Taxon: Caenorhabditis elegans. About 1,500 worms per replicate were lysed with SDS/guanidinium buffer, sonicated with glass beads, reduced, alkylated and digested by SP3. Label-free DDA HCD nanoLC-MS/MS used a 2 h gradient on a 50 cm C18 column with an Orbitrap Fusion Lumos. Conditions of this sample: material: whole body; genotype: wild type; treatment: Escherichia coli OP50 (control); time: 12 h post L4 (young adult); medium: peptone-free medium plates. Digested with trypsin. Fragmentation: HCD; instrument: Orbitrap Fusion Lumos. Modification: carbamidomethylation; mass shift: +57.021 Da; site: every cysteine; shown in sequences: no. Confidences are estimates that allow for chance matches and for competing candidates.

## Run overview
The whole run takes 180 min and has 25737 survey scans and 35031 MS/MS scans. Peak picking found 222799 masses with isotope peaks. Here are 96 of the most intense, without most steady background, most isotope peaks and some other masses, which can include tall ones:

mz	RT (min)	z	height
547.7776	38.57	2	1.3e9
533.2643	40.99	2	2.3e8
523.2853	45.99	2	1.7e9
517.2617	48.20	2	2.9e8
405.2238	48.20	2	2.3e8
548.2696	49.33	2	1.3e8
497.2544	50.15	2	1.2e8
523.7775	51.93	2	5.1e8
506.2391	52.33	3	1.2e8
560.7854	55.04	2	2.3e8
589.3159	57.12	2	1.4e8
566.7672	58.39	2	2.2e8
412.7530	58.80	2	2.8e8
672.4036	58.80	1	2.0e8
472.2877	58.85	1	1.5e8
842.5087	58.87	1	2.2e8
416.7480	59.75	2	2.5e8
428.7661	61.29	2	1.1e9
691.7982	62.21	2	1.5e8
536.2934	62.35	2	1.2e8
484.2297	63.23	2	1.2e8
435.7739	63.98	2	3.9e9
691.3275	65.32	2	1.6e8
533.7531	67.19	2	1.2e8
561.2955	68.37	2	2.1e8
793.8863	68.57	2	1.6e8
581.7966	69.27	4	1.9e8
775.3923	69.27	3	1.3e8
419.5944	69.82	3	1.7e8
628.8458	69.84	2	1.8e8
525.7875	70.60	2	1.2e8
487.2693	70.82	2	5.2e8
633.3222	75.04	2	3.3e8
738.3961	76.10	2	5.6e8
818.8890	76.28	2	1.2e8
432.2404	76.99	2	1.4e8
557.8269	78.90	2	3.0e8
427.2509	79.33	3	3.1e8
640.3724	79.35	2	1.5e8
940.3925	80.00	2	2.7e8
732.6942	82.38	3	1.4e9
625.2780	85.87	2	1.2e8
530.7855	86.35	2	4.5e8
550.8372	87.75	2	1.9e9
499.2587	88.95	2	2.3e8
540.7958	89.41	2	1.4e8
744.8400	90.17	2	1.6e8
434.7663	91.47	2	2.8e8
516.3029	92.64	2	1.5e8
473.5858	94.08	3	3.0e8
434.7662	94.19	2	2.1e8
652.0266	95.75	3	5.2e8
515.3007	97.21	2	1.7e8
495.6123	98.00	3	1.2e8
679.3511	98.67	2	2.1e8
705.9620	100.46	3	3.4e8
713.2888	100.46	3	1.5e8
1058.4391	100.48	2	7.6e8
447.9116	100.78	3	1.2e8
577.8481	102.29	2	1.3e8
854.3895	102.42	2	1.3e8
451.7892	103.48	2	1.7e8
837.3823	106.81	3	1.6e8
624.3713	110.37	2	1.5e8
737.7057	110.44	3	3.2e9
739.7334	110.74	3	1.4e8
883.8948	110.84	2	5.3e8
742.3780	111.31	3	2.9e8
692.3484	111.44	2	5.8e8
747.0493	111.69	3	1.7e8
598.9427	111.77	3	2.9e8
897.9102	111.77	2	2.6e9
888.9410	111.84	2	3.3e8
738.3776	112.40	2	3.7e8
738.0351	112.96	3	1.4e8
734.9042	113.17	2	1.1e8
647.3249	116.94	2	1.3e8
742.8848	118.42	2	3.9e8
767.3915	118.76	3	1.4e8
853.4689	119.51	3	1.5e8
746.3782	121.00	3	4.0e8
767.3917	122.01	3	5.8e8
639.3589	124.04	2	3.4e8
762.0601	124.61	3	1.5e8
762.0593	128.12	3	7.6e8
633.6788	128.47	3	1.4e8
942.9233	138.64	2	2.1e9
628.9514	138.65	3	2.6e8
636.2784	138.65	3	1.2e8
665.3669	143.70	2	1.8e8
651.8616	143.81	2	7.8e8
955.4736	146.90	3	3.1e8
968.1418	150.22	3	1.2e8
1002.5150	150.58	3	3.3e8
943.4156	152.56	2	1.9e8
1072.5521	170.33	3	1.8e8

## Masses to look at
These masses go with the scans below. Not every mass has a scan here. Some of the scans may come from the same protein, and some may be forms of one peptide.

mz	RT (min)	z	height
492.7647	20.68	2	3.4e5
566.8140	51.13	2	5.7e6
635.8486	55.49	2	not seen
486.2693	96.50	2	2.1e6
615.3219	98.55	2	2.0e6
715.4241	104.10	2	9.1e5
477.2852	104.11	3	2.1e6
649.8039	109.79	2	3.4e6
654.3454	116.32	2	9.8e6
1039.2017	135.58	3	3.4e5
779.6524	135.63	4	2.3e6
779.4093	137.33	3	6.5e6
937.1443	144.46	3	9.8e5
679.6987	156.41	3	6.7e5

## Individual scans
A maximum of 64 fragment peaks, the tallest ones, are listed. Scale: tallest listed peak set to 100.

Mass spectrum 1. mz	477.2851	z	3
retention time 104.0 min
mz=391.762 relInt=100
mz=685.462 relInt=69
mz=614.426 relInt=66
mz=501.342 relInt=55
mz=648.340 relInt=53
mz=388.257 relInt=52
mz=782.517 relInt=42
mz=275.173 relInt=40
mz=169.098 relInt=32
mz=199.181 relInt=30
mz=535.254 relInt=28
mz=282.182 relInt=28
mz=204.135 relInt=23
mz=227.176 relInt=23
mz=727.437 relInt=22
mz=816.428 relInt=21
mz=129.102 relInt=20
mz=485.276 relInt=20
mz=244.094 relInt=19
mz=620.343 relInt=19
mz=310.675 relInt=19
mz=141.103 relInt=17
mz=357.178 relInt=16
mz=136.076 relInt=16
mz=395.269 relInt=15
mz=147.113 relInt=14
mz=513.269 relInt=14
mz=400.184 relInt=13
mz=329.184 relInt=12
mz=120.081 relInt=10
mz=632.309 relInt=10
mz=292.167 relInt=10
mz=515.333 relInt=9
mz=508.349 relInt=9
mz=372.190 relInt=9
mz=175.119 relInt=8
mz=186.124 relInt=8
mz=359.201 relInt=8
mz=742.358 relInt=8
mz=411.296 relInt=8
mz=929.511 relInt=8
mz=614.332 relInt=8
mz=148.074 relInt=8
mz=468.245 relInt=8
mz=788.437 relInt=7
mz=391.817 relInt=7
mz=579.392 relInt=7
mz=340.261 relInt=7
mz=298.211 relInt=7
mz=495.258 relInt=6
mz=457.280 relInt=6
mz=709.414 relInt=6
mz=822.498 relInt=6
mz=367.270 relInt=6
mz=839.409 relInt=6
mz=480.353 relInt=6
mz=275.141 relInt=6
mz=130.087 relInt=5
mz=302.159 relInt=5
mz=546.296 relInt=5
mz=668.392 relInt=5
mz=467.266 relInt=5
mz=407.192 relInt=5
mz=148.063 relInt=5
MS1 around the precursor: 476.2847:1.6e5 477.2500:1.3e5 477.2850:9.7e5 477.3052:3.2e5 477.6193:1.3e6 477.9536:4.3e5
Peptide call: YKDAGIPAIILAGK (almost certain, 99%)
Fragment assignments: y1-H2O = 129.102, y1-NH3 = 130.087, immonium Y = 136.076, int(PA-CO) = 141.103, y1 = 147.113, int(PA) = 169.098, y2-H2O = 186.124, int(II-CO) = 199.181, y2 = 204.135, int(II) = 227.176, int(DAG) = 244.094, b2-NH3 = 275.141, y3 = 275.173, int(IPA) = 282.182, b2 = 292.167, int(AII) = 298.211, int(IIL) = 340.261, int(DAGI) = 357.178, int(KDAG) = 372.190, y4 = 388.257, y8++ = 391.762, int(IPAI) = 395.269, b3 = 407.192, int(AIIL) = 411.296, y5 = 501.342, int(PAIIL) = 508.349, b5 = 535.254, int(PAIILA) = 579.392, y6 = 614.426, a6 = 620.343, b6 = 648.340, y7 = 685.462, y8 = 782.517, a8 = 788.437, b8 = 816.428, b9 = 929.511

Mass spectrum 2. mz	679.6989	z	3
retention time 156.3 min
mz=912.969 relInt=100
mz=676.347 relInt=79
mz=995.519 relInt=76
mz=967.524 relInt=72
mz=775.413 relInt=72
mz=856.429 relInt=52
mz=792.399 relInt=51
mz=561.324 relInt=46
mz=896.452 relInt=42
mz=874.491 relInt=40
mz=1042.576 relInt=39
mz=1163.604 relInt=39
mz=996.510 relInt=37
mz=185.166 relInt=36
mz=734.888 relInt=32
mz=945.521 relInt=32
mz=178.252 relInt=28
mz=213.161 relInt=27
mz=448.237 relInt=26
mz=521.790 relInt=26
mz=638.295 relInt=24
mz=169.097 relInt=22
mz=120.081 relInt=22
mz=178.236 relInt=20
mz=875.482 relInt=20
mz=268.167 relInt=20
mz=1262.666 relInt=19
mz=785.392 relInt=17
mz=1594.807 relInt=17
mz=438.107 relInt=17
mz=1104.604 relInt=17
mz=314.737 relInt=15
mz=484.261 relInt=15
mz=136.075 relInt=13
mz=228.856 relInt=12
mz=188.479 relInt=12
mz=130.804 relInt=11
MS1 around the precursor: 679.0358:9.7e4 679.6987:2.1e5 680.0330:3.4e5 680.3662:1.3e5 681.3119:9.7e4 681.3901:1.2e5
Peptide call: VILQDFTGVPAVVDLAAMR with a sodium ion in place of a proton (+21.982 Da); the site is not settled (highly likely, 90%)
Fragment assignments: immonium F = 120.081, int(PA) = 169.097, a2 = 185.166, b2 = 213.161, int(VPA) = 268.167, y4 = 448.237, y10++ = 521.790, y5 = 561.324, y6 = 676.347, y7 = 775.413, y15++ = 792.399, y16++ = 856.429, y8 = 874.491, b8 = 896.452, y17++ = 912.969, y9 = 945.521, a9 = 967.524, b9 = 995.519, y10 = 1042.576, b11 = 1163.604

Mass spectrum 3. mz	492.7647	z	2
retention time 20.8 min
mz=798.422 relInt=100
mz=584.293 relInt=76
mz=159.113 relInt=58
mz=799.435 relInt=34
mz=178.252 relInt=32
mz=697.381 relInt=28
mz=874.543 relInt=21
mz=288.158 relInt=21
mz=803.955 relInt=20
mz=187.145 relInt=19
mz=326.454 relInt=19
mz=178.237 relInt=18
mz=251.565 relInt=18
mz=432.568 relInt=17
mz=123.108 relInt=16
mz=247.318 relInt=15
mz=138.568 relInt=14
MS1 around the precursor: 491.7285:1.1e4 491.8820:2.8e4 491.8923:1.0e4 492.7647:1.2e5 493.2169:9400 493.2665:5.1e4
Peptide call: SVTITNHGR (highly likely, 90%)
Fragment assignments: a2 = 159.113, b3 = 288.158, y5 = 584.293, y6 = 697.381, y7 = 798.422

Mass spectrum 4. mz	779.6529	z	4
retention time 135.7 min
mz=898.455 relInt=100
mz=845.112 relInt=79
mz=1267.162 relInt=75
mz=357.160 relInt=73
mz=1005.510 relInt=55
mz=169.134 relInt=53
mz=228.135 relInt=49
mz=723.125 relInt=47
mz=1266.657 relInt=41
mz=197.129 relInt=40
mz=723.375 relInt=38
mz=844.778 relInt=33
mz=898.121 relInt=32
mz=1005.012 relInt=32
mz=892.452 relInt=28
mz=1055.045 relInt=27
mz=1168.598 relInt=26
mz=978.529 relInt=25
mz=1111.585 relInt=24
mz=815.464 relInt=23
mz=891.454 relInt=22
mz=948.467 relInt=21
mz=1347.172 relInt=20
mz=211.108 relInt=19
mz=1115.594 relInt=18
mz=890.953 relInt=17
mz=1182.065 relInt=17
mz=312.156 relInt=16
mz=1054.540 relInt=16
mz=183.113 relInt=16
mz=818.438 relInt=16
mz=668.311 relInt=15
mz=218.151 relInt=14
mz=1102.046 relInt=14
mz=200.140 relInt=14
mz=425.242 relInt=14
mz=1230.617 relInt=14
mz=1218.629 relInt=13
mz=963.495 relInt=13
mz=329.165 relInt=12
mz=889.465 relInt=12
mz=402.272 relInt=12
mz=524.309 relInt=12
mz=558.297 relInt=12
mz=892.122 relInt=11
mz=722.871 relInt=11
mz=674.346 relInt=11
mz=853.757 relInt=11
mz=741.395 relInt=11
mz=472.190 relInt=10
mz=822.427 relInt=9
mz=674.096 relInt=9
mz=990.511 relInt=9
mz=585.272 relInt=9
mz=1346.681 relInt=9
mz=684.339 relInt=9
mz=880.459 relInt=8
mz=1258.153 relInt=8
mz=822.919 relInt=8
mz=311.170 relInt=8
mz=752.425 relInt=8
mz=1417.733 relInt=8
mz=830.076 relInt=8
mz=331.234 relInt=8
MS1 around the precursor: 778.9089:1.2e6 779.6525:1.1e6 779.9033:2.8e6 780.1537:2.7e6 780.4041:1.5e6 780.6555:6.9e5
Peptide call: INPVCPVDLVIDHSVQVDHYGNLEALAK (almost certain, 99%)
Fragment assignments: a2 = 200.140, b2-NH3 = 211.108, y2 = 218.151, b2 = 228.135, int(NPV) = 311.170, int(PVD) = 312.156, y3 = 331.234, int(PVC) = 357.160, y4 = 402.272, int(PVDL) = 425.242, int(CPVD) = 472.190, int(PVDLV) = 524.309, y10++ = 558.297, int(PVCPVD) = 668.311, y26++++ = 722.871, y8 = 815.464, y15++ = 822.427, y23+++ = 844.778, y23+++ M+1 = 845.112, y16++ = 890.953, y16++ M+1 = 891.454, y24+++ = 898.121, y24+++ M+1 = 898.455, y17++ = 948.467, y26+++ = 963.495, y9 = 978.529, b27+++ = 990.511, y18++ = 1005.012, y18++ M+1 = 1005.510, y19++ = 1054.540, y19++ M+1 = 1055.045, y10 = 1115.594, y21++ = 1168.598, y11 = 1230.617, y23-NH3++ = 1258.153, y23++ = 1266.657, y23++ M+1 = 1267.162, y24++ = 1346.681, y24++ M+1 = 1347.172

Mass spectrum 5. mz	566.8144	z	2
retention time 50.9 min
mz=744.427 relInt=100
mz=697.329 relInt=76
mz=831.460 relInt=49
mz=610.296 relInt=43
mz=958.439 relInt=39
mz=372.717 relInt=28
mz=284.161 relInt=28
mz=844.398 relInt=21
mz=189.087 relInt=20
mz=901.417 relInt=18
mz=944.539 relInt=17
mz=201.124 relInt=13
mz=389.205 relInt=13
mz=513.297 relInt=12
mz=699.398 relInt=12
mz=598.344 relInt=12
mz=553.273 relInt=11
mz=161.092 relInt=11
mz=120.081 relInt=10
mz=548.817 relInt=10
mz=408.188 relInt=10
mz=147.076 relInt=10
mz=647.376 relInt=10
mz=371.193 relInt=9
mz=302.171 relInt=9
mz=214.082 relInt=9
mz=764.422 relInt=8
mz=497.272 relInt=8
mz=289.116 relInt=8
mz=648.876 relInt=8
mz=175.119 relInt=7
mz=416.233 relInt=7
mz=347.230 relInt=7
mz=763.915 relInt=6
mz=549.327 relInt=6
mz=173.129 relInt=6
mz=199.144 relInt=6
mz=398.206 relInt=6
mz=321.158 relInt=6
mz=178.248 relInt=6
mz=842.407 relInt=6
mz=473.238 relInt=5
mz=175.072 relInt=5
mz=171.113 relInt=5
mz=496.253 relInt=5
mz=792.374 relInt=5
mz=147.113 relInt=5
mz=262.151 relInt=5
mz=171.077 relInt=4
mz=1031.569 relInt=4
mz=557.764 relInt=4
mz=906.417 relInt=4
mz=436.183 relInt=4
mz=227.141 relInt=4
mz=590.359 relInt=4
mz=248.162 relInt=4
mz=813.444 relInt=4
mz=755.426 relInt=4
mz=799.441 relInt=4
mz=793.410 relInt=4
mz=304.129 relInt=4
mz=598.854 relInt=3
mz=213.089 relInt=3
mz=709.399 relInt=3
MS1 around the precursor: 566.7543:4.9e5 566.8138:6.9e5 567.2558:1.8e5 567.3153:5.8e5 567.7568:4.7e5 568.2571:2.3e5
Peptide call: TSLSPGSGVVTK (almost certain, 99%)
Fragment assignments: y1 = 147.113, a2 = 161.092, b2-H2O = 171.077, int(SL-CO) = 173.129, b2 = 189.087, int(VV) = 199.144, int(SL) = 201.124, y2 = 248.162, b3-H2O = 284.161, b3 = 302.171, y3 = 347.230, b4-H2O = 371.193, y8++ = 372.717, b4 = 389.205, int(PGSGV) = 398.206, y9++ = 416.233, int(PGSGVV) = 497.272, y6 = 590.359, y7 = 647.376, y8 = 744.427, y9-H2O = 813.444, y9 = 831.460, y10 = 944.539, y11 = 1031.569

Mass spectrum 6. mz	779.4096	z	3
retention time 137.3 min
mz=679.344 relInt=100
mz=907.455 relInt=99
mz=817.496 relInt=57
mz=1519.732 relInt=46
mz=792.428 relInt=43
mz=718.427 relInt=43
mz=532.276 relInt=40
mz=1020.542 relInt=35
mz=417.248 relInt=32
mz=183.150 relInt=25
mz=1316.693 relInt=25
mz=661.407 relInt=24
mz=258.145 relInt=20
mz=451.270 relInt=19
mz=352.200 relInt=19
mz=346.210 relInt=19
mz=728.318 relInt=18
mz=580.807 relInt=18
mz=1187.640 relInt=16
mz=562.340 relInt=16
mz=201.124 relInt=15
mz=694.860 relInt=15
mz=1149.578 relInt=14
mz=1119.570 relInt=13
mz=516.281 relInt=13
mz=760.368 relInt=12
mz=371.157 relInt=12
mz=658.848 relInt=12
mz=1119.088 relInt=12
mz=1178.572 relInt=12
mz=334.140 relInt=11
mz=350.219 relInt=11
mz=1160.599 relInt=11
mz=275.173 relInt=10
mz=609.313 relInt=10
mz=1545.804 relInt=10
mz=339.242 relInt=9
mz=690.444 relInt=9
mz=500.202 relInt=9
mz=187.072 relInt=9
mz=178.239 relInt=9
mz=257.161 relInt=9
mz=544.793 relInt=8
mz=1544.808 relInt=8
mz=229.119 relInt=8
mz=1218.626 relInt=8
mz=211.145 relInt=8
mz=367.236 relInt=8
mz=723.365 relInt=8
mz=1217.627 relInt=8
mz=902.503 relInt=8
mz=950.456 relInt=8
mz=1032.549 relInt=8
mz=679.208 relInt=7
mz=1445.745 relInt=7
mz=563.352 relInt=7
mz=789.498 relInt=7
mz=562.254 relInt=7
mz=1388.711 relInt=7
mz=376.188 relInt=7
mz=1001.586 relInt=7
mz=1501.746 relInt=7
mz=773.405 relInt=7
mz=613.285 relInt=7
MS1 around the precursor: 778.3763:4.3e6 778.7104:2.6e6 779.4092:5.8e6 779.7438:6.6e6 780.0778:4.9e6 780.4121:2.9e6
Peptide call: VGPITLHVPSGEELDIFDAAQK (almost certain, 99%)
Fragment assignments: int(PI-CO) = 183.150, int(GE) = 187.072, int(LD-CO) = 201.124, int(PI) = 211.145, int(LD) = 229.119, y2-H2O = 257.161, y2-NH3 = 258.145, y2 = 275.173, int(FDA) = 334.140, a4 = 339.242, y3 = 346.210, int(LHV) = 350.219, int(TLH) = 352.200, b4 = 367.236, int(PSGE) = 371.157, int(DIF) = 376.188, y4 = 417.248, int(TLHV) = 451.270, int(PSGEE) = 500.202, y5 = 532.276, int(PITLH) = 562.340, b6-H2O = 563.352, int(PSGEEL) = 613.285, b13++ = 658.848, int(PITLHV) = 661.407, y6 = 679.344, b7 = 718.427, y14++ = 760.368, precursor-H2O+++ = 773.405, a8 = 789.498, y7 = 792.428, b8 = 817.496, y8 = 907.455, b10 = 1001.586, y9 = 1020.542, y21++ = 1119.088, y10 = 1149.578, b12 = 1187.640, b13 = 1316.693, y14 = 1519.732, b15 = 1544.808, b15 M+1 = 1545.804

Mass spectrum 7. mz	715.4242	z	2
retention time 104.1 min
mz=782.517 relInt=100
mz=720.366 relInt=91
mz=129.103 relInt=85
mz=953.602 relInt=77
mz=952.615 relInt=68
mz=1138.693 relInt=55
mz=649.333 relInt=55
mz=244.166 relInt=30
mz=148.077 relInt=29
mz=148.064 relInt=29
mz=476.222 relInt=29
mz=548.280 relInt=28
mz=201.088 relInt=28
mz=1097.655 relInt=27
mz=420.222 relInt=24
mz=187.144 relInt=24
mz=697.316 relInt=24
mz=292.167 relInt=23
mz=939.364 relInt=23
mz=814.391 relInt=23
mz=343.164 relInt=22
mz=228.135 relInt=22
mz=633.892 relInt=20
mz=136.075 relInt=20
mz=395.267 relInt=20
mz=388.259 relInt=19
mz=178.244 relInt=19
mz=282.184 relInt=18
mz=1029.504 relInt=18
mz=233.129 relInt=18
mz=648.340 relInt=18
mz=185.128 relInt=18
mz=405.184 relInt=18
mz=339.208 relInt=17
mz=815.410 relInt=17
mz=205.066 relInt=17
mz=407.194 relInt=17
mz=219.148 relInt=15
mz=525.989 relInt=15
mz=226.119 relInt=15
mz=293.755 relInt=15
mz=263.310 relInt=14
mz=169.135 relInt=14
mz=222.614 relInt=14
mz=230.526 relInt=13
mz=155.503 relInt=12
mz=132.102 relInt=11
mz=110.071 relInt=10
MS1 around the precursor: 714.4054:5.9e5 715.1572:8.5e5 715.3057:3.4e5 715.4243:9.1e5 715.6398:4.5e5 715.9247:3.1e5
Same neutral mass as scan 1, in a different charge state and at about the same time. The peaks in common include scan 1's b2, b3, b6, y4 and y8.
Peptide call: YKDAGIPAIILAGK (highly likely, 90%)
Fragment assignments: y1-H2O = 129.103, immonium Y = 136.075, int(IPA) = 282.184, b2 = 292.167, y4 = 388.259, int(IPAI) = 395.267, b3 = 407.194, y13++ = 633.892, b6 = 648.340, y8 = 782.517, y10 = 952.615, y12 = 1138.693

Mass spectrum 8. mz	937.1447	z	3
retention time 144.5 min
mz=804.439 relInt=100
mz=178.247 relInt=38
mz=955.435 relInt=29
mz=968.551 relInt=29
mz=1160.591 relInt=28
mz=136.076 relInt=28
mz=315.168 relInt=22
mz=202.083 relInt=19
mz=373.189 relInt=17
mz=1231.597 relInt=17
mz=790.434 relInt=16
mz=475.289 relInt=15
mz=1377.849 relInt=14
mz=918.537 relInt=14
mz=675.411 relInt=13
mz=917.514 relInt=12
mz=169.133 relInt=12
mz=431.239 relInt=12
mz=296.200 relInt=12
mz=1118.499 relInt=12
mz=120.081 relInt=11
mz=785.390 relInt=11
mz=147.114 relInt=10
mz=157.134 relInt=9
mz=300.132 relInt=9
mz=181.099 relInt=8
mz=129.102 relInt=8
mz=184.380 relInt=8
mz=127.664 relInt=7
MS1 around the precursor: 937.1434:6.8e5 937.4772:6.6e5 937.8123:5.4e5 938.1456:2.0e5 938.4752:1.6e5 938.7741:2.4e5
Peptide call: SNLIGM[Oxidation]GIIPFQYQAGQNADSLGLTGK (highly likely, 90%)
Fragment assignments: immonium F = 120.081, y1-H2O = 129.102, immonium Y = 136.076, y1 = 147.114, b2 = 202.083, int(GQN) = 300.132, b3 = 315.168, int(PFQ) = 373.189, y9++ = 431.239, y5 = 475.289, y7 = 675.411, b8-NH3 = 785.390, y8 = 790.434, y12 = 1160.591

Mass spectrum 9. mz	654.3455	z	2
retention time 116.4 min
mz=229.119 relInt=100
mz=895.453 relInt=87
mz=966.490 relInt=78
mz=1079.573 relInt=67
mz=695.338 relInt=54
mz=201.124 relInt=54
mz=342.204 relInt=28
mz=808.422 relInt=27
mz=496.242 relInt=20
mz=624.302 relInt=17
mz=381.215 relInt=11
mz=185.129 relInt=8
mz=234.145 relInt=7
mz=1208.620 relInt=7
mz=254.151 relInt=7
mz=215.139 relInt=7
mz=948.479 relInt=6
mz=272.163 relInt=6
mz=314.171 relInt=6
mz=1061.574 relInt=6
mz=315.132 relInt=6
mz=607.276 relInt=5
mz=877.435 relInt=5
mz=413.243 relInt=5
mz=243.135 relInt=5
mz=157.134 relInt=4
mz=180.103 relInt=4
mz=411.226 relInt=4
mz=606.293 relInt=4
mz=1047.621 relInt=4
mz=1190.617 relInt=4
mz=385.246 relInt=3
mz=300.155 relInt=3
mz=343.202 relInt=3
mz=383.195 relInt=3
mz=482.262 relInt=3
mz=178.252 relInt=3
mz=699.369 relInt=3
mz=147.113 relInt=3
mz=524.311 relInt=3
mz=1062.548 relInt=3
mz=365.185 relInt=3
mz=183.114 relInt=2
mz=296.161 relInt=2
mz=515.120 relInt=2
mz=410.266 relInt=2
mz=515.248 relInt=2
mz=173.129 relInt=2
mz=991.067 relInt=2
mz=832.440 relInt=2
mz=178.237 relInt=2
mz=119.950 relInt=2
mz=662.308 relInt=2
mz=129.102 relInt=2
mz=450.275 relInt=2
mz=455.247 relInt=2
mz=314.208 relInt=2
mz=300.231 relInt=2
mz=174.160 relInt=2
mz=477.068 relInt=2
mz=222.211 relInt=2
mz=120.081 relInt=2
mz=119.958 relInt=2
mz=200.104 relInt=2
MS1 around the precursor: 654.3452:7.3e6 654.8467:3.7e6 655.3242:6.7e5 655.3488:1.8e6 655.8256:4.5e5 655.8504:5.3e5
Peptide call: VELASLAQDFSK (almost certain, 99%)
Fragment assignments: immonium F = 120.081, y1-H2O = 129.102, y1 = 147.113, int(LA-CO) = 157.134, int(LA) = 185.129, int(AQ) = 200.104, a2 = 201.124, int(EL-CO) = 215.139, b2 = 229.119, y2 = 234.145, int(EL) = 243.135, int(LAS-H2O) = 254.151, int(LAS) = 272.163, int(ELA-H2O) = 296.161, int(ELA) = 314.171, a3 = 314.208, int(AQD) = 315.132, b3 = 342.204, y3 = 381.215, a4 = 385.246, b4 = 413.243, b5-H2O = 482.262, y4 = 496.242, y5-H2O = 606.293, y5-NH3 = 607.276, y5 = 624.302, y6 = 695.338, y7 = 808.422, y8 = 895.453, y9-H2O = 948.479, y9 = 966.490, y10-H2O = 1061.574, y10-NH3 = 1062.548, y10 = 1079.573, y11-H2O = 1190.617, y11 = 1208.620

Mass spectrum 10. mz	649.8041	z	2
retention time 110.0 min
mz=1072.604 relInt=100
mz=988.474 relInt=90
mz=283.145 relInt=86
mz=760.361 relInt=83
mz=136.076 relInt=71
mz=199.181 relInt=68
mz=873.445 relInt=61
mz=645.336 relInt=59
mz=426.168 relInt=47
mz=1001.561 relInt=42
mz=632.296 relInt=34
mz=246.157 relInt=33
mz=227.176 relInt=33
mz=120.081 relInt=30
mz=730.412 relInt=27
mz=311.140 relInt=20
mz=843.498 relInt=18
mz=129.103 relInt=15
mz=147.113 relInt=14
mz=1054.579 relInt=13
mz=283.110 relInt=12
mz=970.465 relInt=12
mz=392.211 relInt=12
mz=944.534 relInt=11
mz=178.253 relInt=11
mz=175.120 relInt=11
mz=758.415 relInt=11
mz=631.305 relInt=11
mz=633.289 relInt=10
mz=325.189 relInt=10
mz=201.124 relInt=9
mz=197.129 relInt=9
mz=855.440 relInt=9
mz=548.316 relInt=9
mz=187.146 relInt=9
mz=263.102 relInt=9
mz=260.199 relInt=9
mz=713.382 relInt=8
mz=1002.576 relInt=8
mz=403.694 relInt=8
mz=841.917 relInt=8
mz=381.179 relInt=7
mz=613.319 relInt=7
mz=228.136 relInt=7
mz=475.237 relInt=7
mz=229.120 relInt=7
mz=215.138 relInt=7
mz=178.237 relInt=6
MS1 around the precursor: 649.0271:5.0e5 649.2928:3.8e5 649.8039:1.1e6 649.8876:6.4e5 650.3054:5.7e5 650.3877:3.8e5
Peptide call: YFDLN[Deamidated]GLNDAR (almost certain, 99%)
Fragment assignments: immonium F = 120.081, immonium Y = 136.076, y1 = 175.120, int(DL-CO) = 201.124, int(LN) = 228.136, int(DL) = 229.120, y2 = 246.157, int(FD) = 263.102, a2 = 283.145, b2 = 311.140, b3 = 426.168, y6 = 645.336, y7 = 760.361, y8-H2O = 855.440, y8 = 873.445, y9-H2O = 970.465, y9 = 988.474

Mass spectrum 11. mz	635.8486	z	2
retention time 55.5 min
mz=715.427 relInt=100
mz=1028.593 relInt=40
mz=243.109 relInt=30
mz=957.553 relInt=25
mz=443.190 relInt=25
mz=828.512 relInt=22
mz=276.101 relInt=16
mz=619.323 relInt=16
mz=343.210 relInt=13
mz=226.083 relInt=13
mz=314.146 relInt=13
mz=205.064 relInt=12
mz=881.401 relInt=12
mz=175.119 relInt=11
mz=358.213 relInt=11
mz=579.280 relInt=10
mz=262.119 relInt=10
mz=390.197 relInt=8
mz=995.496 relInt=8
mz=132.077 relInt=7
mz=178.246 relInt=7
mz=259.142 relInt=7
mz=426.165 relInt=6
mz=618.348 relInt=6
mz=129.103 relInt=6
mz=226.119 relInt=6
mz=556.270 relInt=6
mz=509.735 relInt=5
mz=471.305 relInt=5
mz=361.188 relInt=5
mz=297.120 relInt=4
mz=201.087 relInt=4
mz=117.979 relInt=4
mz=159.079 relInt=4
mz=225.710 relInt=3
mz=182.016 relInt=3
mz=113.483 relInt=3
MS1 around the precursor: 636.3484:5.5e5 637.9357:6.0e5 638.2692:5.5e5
Peptide call: NQAEIPFKPAR (almost certain, 99%)
Fragment assignments: y1 = 175.119, int(AE) = 201.087, b2-NH3 = 226.083, b2 = 243.109, b3-NH3 = 297.120, b3 = 314.146, y3 = 343.210, y6++ = 358.213, b4-NH3 = 426.165, b4 = 443.190, y4 = 471.305, b5 = 556.270, y6 = 715.427, y7 = 828.512, y8 = 957.553, y9 = 1028.593

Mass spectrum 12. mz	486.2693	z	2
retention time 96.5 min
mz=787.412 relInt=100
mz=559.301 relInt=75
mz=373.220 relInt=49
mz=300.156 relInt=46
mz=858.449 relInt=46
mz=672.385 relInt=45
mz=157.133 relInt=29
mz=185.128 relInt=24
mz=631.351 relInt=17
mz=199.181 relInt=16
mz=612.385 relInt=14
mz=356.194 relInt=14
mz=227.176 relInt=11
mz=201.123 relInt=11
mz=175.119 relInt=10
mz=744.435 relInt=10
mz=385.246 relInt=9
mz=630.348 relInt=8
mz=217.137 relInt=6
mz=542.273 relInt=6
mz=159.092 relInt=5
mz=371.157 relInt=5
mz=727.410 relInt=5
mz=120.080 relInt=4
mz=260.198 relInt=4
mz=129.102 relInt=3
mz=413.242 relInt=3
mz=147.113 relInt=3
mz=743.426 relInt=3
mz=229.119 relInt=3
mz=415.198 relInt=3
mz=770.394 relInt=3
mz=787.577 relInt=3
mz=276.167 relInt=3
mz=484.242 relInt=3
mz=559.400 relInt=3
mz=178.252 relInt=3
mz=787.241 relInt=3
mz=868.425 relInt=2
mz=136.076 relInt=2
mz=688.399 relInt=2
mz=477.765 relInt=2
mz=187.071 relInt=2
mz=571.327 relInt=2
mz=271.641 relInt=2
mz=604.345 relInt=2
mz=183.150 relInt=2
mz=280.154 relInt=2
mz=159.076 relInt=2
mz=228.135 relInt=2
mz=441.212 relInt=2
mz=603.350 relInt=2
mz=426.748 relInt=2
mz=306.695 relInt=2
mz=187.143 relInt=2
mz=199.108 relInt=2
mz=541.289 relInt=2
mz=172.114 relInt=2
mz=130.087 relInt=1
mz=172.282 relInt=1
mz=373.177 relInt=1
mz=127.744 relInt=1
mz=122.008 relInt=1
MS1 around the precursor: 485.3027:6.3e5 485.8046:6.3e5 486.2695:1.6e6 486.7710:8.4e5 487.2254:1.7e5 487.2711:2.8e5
Peptide call: LADIWPTR (almost certain, 99%)
Fragment assignments: a2 = 157.133, int(AD-CO) = 159.076, immonium W = 159.092, y1 = 175.119, b2 = 185.128, int(AD) = 187.071, int(PT) = 199.108, int(DI-CO) = 201.123, int(DI) = 229.119, y4-NH3++ = 271.641, y2 = 276.167, y4++ = 280.154, b3 = 300.156, y3-NH3 = 356.194, y3 = 373.220, a4 = 385.246, b4 = 413.242, int(DIW) = 415.198, y4-H2O = 541.289, y4-NH3 = 542.273, y4 = 559.301, y5 = 672.385, y6 = 787.412, y7 = 858.449

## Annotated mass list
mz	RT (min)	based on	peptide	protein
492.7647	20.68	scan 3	SVTITNHGR	aco-1
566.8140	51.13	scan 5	TSLSPGSGVVTK	aco-1
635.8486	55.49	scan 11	NQAEIPFKPAR	aco-1
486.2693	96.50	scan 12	LADIWPTR	aco-1
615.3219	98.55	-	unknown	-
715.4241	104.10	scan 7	YKDAGIPAIILAGK	aco-1
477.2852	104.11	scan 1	YKDAGIPAIILAGK	aco-1
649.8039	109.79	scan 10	YFDLN[Deamidated]GLNDAR	aco-1
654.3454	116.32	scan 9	VELASLAQDFSK	aco-1
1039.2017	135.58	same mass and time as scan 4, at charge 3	INPVCPVDLVIDHSVQVDHYGNLEALAK	aco-1
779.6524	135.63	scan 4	INPVCPVDLVIDHSVQVDHYGNLEALAK	aco-1
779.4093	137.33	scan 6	VGPITLHVPSGEELDIFDAAQK	aco-1
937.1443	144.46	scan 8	SNLIGM[Oxidation]GIIPFQYQAGQNADSLGLTGK	aco-1
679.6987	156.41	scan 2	VILQDFTGVPAVVDLAAMR + a sodium ion in place of a proton (+21.982 Da) (site open)	aco-1

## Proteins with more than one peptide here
- Scans 1, 2, 3, 4, 5, 6, 7, 8, 9, 10, 11 and 12: 11 peptides of Cytoplasmic aconitate hydratase (aco-1, Q23500). These scans cover residues 19-29, 70-99, 112-139, 379-390, 411-419, 468-479, 584-591, 735-770 and 804-830 of its 887 residues.